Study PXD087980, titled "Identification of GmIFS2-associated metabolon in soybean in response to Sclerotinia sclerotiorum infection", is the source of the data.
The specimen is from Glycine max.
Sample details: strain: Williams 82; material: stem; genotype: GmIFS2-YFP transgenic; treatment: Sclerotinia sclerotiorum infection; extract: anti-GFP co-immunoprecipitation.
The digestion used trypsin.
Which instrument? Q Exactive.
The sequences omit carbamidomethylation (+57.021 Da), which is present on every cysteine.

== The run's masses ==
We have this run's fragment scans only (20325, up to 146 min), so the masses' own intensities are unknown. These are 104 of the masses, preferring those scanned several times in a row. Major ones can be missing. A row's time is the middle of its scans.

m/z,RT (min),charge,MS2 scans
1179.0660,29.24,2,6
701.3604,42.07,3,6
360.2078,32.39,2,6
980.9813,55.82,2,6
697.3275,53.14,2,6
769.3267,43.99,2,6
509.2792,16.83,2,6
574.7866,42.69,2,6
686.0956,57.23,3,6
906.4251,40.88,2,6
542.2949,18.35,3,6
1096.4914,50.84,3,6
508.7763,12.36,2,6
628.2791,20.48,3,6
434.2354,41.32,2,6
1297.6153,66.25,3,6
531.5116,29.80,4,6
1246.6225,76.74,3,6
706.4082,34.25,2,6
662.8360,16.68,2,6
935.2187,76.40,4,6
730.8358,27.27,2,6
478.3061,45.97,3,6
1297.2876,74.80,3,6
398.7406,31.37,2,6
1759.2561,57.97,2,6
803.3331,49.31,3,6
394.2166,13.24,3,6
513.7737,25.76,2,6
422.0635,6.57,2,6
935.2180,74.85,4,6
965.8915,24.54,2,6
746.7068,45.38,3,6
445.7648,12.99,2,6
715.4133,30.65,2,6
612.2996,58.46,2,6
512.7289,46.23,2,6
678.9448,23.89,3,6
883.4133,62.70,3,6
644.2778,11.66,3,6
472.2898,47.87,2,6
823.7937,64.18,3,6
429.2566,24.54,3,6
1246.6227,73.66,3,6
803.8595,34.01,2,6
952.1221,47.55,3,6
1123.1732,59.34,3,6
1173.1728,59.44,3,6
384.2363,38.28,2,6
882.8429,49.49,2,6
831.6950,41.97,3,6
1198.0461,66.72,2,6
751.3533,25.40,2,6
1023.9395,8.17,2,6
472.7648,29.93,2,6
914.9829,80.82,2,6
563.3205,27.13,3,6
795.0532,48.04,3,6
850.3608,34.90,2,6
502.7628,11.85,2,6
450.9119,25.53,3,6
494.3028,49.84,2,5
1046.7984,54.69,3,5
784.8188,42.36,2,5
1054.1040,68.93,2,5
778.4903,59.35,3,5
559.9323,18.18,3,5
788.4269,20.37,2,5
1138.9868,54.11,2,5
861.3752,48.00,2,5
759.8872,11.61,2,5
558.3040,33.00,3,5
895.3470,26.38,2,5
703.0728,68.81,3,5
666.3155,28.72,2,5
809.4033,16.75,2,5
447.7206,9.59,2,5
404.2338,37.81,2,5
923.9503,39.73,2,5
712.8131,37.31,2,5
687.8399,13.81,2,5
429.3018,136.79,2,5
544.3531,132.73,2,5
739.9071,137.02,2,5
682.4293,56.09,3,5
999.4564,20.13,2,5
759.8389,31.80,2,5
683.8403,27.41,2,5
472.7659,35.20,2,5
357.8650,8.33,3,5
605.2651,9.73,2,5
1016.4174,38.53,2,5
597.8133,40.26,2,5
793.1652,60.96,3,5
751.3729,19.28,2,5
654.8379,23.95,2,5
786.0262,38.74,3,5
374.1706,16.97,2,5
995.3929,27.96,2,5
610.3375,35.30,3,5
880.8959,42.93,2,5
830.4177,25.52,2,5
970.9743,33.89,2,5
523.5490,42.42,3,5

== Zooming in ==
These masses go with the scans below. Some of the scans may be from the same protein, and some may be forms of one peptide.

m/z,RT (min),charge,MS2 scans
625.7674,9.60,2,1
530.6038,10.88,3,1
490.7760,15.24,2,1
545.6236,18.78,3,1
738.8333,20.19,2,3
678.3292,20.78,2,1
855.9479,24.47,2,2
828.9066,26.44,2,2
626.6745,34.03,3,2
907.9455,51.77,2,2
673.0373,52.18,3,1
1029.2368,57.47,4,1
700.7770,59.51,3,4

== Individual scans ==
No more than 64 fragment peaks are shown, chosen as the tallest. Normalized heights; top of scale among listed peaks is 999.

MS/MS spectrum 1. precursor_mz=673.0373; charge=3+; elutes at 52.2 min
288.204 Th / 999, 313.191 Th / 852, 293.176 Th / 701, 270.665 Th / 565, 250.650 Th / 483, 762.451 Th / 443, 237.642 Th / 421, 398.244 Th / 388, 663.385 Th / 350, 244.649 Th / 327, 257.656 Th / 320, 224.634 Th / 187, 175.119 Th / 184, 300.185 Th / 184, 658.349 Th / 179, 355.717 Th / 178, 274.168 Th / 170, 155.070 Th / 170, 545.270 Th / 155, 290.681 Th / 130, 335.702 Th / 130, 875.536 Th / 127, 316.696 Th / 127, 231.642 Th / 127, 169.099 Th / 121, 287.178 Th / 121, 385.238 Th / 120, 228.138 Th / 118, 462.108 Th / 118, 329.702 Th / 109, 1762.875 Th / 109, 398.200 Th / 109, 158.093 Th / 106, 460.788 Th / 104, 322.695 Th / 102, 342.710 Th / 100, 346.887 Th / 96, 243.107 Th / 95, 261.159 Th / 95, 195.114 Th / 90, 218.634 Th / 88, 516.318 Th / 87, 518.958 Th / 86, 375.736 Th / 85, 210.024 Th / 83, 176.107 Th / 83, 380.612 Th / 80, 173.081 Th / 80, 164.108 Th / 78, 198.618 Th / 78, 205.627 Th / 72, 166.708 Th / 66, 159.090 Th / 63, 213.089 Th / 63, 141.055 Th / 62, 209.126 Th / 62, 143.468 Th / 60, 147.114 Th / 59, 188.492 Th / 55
Candidates, best first:
#1 FPTQAIQNNQLVFLDLR (prob. 0.99)
Source protein: Leucine-rich repeat-containing N-terminal plant-type domain-containing protein (LOC100781948, I1KM30)
Assignments:
175.12	y1
288.20	y2
516.32	y4
663.39	y5
762.45	y6
875.54	y7
545.27	b5
658.35	b6
158.09	y1-NH3

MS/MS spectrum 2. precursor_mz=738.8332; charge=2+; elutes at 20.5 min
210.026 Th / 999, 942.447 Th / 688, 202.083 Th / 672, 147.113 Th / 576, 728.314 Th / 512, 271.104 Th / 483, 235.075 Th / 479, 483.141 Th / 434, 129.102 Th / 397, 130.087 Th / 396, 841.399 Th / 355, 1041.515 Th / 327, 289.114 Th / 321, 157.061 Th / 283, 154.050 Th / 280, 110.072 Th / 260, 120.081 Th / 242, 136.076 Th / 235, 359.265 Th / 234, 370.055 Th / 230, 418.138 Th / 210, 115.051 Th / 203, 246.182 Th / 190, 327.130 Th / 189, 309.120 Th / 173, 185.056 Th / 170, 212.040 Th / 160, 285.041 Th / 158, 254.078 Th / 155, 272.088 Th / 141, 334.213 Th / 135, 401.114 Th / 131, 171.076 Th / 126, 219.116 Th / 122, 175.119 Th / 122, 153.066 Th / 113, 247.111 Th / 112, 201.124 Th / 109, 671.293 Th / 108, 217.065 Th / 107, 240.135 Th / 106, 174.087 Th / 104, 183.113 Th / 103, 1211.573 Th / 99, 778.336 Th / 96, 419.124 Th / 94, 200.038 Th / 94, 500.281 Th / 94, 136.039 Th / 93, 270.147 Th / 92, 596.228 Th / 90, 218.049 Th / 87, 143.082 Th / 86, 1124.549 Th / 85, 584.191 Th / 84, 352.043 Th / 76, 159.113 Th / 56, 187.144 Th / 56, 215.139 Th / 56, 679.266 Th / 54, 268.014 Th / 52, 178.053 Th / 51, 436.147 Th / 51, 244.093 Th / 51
Candidates, best first: not identified

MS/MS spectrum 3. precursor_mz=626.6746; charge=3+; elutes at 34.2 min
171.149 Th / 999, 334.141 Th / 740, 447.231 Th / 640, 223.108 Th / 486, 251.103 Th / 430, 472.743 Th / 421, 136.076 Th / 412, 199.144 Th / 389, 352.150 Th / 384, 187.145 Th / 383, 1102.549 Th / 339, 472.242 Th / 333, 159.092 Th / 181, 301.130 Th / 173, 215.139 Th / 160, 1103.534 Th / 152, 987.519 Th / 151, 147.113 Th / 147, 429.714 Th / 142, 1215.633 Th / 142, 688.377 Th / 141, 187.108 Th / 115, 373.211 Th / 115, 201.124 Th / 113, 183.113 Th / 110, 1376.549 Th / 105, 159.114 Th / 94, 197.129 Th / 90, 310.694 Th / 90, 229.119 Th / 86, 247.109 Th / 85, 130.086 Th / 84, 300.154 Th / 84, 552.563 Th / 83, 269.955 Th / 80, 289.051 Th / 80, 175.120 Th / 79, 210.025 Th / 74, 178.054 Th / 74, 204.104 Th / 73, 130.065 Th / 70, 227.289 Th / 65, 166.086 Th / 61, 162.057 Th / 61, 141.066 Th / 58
Candidates, best first:
#1 VVSYTIIDGELLQHYK (prob. 0.90)
Source protein: Bet v I/Major latex protein domain-containing protein (LOC100783267, C6SZA9)
Assignments:
147.11	y1
447.23	y3
688.38	y5
987.52	y8
1102.55	y9
1215.63	y10
199.14	b2
130.09	y1-NH3
171.15	a2
300.15	int(GEL)
334.14	int(SYT-H2O)
352.15	int(SYT)
136.08	Imm-Y

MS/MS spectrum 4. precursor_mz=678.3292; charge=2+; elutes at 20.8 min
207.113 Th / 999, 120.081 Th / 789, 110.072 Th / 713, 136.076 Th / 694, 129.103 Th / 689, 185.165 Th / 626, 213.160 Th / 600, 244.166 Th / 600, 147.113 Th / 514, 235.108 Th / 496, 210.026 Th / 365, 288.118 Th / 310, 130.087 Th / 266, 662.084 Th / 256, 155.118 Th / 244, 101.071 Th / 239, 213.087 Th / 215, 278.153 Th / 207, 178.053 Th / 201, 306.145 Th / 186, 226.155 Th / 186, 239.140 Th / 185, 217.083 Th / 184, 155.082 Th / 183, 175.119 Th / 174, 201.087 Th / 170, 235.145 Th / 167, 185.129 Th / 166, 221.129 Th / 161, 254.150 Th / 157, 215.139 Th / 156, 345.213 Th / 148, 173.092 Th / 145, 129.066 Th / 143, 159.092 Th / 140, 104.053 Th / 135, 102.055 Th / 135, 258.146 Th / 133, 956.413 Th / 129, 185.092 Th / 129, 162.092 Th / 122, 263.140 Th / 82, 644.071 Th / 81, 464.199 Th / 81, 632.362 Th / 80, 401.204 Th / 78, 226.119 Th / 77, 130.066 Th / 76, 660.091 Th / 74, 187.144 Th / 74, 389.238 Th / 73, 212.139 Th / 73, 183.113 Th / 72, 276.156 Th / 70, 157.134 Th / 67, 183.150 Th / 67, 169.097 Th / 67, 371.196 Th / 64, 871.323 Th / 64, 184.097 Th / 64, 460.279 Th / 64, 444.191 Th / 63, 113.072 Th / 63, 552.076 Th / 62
Candidates, best first:
#1 SFAEASMATALEK (prob. 0.99)
Source protein: Isocitrate dehydrogenase [NADP] (IDH1, Q06197)
Assignments:
147.11	y1
276.16	y2
389.24	y3
460.28	y4
632.36	y6
235.11	b2
306.15	b3
129.10	y1-H2O
130.09	y1-NH3
258.15	y2-H2O
207.11	a2
278.15	a3
288.12	int(EAS)
102.06	Imm-E
104.05	Imm-M
120.08	Imm-F

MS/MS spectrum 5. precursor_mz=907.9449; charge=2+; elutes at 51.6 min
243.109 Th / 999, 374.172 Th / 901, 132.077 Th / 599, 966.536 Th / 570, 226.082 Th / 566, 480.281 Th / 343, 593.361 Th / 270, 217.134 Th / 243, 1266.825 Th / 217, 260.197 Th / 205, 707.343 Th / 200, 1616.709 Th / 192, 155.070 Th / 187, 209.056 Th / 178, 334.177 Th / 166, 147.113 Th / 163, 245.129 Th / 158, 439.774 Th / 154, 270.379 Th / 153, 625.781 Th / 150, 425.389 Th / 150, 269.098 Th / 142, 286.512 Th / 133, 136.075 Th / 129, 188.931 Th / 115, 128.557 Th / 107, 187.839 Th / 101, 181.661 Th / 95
Candidates, best first:
#1 NQFEGCLPFEIGYLK (prob. 0.90)
Source protein: Leucine-rich repeat-containing N-terminal plant-type domain-containing protein (LOC100781948, I1KM30)
Assignments:
147.11	y1
260.20	y2
480.28	y4
593.36	y5
966.54	y8
243.11	b2
226.08	b2-NH3
217.13	int(PF-CO)
245.13	int(PF)
334.18	int(IGY)
374.17	int(PFE)
707.34	int(PFEIGY)
136.08	Imm-Y

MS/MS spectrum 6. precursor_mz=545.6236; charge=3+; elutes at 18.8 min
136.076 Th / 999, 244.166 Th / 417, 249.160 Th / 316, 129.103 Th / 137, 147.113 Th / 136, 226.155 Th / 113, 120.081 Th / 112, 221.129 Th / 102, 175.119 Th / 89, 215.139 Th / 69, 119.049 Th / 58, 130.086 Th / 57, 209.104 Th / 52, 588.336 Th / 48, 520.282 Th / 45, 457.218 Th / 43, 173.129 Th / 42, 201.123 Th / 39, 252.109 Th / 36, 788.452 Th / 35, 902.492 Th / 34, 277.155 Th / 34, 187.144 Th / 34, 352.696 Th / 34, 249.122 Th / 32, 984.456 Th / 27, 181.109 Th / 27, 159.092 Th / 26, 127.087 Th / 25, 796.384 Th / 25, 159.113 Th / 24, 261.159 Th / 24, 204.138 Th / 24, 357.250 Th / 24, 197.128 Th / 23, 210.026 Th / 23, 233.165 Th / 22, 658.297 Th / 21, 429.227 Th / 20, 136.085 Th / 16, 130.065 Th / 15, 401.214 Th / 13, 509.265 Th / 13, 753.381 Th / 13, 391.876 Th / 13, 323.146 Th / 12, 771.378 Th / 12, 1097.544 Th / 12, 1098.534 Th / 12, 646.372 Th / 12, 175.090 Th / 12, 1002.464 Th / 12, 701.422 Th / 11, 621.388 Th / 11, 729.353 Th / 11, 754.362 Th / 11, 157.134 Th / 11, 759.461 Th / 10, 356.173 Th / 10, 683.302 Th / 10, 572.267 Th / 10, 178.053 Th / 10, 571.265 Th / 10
Candidates, best first:
#1 YLTFAHNSLSGSLPK (prob. 0.99)
Source protein: Leucine-rich repeat-containing N-terminal plant-type domain-containing protein (LOC100781948, I1KM30)
Assignments:
147.11	y1
244.17	y2
357.25	y3
588.34	y6
701.42	y7
788.45	y8
902.49	y9
520.28	y10²⁺
277.16	b2
129.10	y1-H2O
130.09	y1-NH3
226.16	y2-H2O
249.16	a2
173.13	int(SL-CO)
181.11	int(AH-CO)
187.14	int(LT-CO)
197.13	int(LT-H2O)
201.12	int(SL)
209.10	int(AH)
215.14	int(LT)
221.13	int(TF-CO)
249.12	int(TF)
252.11	int(HN)
323.15	int(AHN)
356.17	int(FAH)
457.22	int(TFAH)
120.08	Imm-F
136.08	Imm-Y

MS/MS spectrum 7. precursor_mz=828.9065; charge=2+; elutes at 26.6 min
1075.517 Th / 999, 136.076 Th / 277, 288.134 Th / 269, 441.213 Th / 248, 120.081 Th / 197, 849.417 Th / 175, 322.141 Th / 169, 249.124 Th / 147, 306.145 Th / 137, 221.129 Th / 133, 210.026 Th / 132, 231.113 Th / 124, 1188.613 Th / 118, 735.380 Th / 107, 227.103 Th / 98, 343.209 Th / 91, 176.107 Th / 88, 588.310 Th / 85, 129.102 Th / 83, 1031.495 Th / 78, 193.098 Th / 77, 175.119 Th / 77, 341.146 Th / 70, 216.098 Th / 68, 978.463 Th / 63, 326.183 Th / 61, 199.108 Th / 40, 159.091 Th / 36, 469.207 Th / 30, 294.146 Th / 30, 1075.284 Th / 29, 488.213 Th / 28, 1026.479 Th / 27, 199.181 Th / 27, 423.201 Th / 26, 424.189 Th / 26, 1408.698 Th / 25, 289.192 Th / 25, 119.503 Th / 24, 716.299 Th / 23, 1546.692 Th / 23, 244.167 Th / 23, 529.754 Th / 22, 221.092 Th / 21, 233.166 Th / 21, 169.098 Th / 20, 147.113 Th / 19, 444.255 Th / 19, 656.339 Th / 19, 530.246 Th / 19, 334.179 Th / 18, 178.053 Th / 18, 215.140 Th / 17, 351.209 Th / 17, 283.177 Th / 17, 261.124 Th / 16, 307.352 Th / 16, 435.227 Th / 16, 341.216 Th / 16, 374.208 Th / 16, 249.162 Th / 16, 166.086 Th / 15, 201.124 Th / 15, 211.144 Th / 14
Candidates, best first:
#1 FTGYLPENFGSTPAR (prob. 0.99)
Source protein: Leucine-rich repeat-containing N-terminal plant-type domain-containing protein (LOC100781948, I1KM30)
Assignments:
175.12	y1
343.21	y3
444.26	y4
588.31	y6
735.38	y7
849.42	y8
978.46	y9
1075.52	y10
1188.61	y11
1408.70	y13
249.12	b2
306.15	b3
469.21	b4
326.18	y3-NH3
529.75	y10-NH3²⁺
231.11	b2-H2O
288.13	b3-H2O
221.13	a2
441.21	a4
169.10	int(PA)
193.10	int(GY-CO)
199.11	int(TP)
211.14	int(LP)
221.09	int(GY)
227.10	int(PE)
322.14	int(TGY)
334.18	int(GYL)
341.15	int(PEN)
374.21	int(YLP)
435.23	int(TGYL)
488.21	int(PENF)
120.08	Imm-F
136.08	Imm-Y

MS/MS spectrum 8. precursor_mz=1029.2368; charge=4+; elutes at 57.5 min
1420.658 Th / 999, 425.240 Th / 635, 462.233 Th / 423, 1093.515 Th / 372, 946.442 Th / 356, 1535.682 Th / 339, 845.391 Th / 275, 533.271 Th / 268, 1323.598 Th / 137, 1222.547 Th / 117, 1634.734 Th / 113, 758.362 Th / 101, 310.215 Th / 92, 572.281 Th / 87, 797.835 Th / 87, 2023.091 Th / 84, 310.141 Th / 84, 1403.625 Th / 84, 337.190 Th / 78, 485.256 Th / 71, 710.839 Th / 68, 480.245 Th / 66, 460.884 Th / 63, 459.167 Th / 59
Candidates, best first:
#1 QPIGTAAQSQDDGKDYQEPAPAPLVDPTEFTSWSFYR with an M+1 precursor (prob. 0.85)
Source protein: Uncharacterized protein (PIP1-10, A0A0R0LB64)
Assignments:
485.26	y3
572.28	y4
758.36	y5
845.39	y6
946.44	y7
1093.52	y8
1222.55	y9
1323.60	y10
1420.66	y11
710.84	y11²⁺
1535.68	y12
1634.73	y13
1403.63	y11-NH3
480.25	b5-NH3
310.22	int(PLV)
337.19	int(PAPA)
425.24	int(PLVD)

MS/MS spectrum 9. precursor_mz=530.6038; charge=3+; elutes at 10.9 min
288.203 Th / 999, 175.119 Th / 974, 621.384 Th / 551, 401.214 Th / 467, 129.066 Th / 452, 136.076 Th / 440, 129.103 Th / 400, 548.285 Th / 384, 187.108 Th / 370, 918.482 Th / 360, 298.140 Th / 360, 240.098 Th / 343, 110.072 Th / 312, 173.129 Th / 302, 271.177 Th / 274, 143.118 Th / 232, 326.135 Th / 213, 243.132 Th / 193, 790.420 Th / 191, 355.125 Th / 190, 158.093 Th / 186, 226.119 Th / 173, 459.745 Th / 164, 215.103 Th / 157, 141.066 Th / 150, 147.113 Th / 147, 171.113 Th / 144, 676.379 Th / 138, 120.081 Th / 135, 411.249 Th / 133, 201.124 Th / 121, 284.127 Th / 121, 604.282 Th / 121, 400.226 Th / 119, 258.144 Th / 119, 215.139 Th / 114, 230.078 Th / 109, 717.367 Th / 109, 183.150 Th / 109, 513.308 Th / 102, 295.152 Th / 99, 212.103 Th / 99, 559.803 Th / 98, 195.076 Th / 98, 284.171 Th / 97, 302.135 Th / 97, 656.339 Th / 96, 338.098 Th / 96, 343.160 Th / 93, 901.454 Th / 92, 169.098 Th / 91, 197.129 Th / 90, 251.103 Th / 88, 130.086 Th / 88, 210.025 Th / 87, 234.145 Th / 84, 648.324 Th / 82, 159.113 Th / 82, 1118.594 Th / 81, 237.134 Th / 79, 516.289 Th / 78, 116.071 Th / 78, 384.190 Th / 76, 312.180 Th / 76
Candidates, best first:
#1 EQDVSLGANKFPER (prob. 0.99)
Source protein: Uncharacterized protein (PIP1-10, A0A0R0LB64)
Assignments:
175.12	y1
401.21	y3
548.29	y4
676.38	y5
790.42	y6
918.48	y8
459.75	y8²⁺
516.29	y9²⁺
1118.59	y10
559.80	y10²⁺
158.09	y1-NH3
384.19	y3-NH3
901.45	y8-NH3
240.10	b2-H2O
355.13	b3-H2O
258.14	int(SLG)
284.13	int(DVS-H2O)
302.14	int(DVS)
343.16	int(QDV)
120.08	Imm-F

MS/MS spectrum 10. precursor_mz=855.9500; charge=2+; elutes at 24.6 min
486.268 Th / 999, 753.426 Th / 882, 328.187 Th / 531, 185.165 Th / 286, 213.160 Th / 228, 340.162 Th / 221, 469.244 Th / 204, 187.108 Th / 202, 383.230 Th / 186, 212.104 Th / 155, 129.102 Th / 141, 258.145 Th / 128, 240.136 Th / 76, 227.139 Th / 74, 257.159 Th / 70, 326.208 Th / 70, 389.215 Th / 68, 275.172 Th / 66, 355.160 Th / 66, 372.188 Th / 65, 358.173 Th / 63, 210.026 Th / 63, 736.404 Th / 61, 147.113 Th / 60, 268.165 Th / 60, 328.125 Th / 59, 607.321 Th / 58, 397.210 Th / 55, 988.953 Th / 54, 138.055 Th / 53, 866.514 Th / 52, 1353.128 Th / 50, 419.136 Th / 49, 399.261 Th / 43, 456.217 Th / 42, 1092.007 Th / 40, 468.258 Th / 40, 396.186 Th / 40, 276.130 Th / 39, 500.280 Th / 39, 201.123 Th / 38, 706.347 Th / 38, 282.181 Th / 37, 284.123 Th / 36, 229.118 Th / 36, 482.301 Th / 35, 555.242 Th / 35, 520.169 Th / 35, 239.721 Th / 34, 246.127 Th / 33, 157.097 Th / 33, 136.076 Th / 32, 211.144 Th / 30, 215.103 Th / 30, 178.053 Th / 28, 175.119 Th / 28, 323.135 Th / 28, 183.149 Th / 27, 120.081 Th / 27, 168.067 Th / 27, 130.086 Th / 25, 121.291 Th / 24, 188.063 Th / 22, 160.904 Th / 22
Candidates, best first:
#1 VLDVSGNCIPGLPNQK (prob. 0.99)
Source protein: Leucine-rich repeat-containing N-terminal plant-type domain-containing protein (LOC100781948, I1KM30)
Assignments:
147.11	y1
275.17	y2
389.22	y3
486.27	y4
753.43	y7
866.51	y8
213.16	b2
328.19	b3
129.10	y1-H2O
130.09	y1-NH3
257.16	y2-H2O
258.15	y2-NH3
372.19	y3-NH3
468.26	y4-H2O
469.24	y4-NH3
736.40	y7-NH3
185.17	a2
183.15	int(IP-CO)
187.11	int(VS)
201.12	int(LD-CO)
211.14	int(IP)
212.10	int(PN)
215.10	int(DV)
229.12	int(LD)
268.17	int(IPG)
340.16	int(PNQ)
358.17	int(VSGN)
419.14	int(SGNC)
607.32	int(PGLPNQ)

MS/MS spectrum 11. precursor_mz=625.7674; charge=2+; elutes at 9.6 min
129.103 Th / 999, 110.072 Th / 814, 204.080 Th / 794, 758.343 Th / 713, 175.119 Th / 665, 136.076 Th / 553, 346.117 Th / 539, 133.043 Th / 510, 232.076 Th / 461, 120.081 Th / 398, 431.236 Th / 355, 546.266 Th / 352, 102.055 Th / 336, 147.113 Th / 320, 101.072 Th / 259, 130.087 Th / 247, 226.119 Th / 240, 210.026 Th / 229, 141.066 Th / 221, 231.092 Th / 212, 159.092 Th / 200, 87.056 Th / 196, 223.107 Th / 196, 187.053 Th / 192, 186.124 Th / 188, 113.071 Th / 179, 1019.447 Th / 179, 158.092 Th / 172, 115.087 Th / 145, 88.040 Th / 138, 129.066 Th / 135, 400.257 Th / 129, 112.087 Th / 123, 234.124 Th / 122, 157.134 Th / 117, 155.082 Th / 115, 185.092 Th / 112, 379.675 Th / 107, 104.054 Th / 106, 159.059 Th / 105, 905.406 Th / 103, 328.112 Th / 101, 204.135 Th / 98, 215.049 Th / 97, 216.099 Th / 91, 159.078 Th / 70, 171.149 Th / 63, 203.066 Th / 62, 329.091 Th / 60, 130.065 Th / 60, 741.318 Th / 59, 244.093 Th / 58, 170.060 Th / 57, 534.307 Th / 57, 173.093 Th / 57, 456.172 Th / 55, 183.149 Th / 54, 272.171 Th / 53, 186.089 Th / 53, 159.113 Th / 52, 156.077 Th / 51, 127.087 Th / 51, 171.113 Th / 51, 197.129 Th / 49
Candidates, best first:
#1 CANFPDDQQR (prob. 0.99)
Source protein: Leucine-rich repeat-containing N-terminal plant-type domain-containing protein (LOC100781948, I1KM30)
Assignments:
175.12	y1
431.24	y3
546.27	y4
758.34	y6
379.68	y6²⁺
905.41	y7
1019.45	y8
232.08	b2
346.12	b3
158.09	y1-NH3
741.32	y6-NH3
328.11	b3-H2O
329.09	b3-NH3
133.04	a1
204.08	a2
186.09	int(AN)
216.10	int(DQ-CO)
244.09	int(DQ)
456.17	int(PDDQ)
87.06	Imm-N
88.04	Imm-D
101.07	Imm-Q
112.09	Imm-R-NH3
120.08	Imm-F

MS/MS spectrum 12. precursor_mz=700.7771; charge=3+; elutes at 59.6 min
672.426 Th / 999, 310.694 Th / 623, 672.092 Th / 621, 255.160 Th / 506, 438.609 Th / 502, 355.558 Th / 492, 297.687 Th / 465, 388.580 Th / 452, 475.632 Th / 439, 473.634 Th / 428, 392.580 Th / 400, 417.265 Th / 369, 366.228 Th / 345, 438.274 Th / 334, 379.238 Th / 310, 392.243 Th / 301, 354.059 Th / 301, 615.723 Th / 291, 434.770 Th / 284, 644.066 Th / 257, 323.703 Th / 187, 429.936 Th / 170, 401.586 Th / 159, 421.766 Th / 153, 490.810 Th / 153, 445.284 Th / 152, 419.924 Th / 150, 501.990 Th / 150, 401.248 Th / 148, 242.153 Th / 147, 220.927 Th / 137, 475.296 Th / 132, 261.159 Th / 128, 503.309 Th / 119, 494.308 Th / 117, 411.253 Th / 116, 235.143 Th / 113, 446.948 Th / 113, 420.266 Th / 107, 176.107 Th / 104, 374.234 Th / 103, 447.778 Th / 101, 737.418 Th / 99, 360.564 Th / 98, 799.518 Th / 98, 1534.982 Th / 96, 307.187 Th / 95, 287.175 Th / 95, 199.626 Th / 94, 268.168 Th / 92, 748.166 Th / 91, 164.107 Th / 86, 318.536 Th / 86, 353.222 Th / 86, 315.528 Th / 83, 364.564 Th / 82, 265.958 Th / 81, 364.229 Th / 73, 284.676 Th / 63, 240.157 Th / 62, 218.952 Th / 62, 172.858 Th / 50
Candidates, best first: none found

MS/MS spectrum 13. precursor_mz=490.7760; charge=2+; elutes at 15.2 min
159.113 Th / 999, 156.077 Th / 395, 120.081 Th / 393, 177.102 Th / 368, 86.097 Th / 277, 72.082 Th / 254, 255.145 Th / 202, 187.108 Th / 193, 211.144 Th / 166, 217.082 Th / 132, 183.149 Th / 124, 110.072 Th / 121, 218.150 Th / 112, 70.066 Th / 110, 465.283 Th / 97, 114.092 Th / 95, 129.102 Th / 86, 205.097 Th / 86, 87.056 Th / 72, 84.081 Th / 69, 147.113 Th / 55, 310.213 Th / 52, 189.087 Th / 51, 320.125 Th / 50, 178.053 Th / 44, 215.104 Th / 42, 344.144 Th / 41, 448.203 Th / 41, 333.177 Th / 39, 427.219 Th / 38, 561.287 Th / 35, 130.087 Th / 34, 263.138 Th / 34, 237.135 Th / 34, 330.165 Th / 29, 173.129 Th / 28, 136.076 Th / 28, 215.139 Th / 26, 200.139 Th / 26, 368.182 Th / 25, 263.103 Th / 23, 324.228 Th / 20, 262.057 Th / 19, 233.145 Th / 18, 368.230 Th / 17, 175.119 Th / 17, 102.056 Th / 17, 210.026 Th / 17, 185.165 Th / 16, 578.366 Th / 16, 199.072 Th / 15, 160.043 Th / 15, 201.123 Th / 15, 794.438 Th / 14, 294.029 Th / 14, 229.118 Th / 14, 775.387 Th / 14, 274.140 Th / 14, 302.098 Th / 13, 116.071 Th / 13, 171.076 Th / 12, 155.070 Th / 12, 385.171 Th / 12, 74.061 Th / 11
Candidates, best first:
#1 SVSELPIVH (prob. 0.99)
Assignments:
156.08	y1
255.15	y2
368.23	y3
465.28	y4
233.15	y4²⁺
578.37	y5
794.44	y7
187.11	b2
274.14	b3
237.14	y2-H2O
385.17	b4-H2O
159.11	a2
183.15	int(LP-CO)
189.09	int(SE-CO)
199.07	int(SE-H2O)
211.14	int(LP)
217.08	int(SE)
310.21	int(PIV)
324.23	int(LPI)
330.17	int(SEL)
427.22	int(SELP)
70.07	Imm-P
72.08	Imm-V
86.10	Imm-L/I
102.06	Imm-E
110.07	Imm-H

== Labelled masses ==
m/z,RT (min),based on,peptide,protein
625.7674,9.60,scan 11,CANFPDDQQR,Leucine-rich repeat-containing N-terminal plant-type domain-containing protein (I1KM30)
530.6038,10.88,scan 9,EQDVSLGANKFPER,PIP1-10
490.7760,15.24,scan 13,SVSELPIVH,-
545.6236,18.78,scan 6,YLTFAHNSLSGSLPK,Leucine-rich repeat-containing N-terminal plant-type domain-containing protein (I1KM30)
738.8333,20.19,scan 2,not assigned,-
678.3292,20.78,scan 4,SFAEASMATALEK,IDH1
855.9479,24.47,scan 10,VLDVSGNCIPGLPNQK,Leucine-rich repeat-containing N-terminal plant-type domain-containing protein (I1KM30)
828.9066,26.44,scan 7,FTGYLPENFGSTPAR,Leucine-rich repeat-containing N-terminal plant-type domain-containing protein (I1KM30)
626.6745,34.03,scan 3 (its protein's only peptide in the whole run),VVSYTIIDGELLQHYK,Bet v I/Major latex protein domain-containing protein (C6SZA9) (rests on one peptide)
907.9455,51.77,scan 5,NQFEGCLPFEIGYLK,Leucine-rich repeat-containing N-terminal plant-type domain-containing protein (I1KM30)
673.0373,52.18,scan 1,FPTQAIQNNQLVFLDLR,Leucine-rich repeat-containing N-terminal plant-type domain-containing protein (I1KM30)
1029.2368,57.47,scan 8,QPIGTAAQSQDDGKDYQEPAPAPLVDPTEFTSWSFYR with an M+1 precursor,PIP1-10
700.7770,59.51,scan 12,not assigned,-

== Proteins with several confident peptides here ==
- Scans 1, 5, 6, 7, 10 and 11: 6 peptides of Leucine-rich repeat-containing N-terminal plant-type domain-containing protein (LOC100781948, I1KM30). These scans cover residues 117-126, 198-214, 241-270, 286-300 and 378-393 of its 449 residues.
- Scans 8 and 9: 2 peptides of Uncharacterized protein (PIP1-10, A0A0R0LB64). These scans cover residues 5-55 of its 319 residues.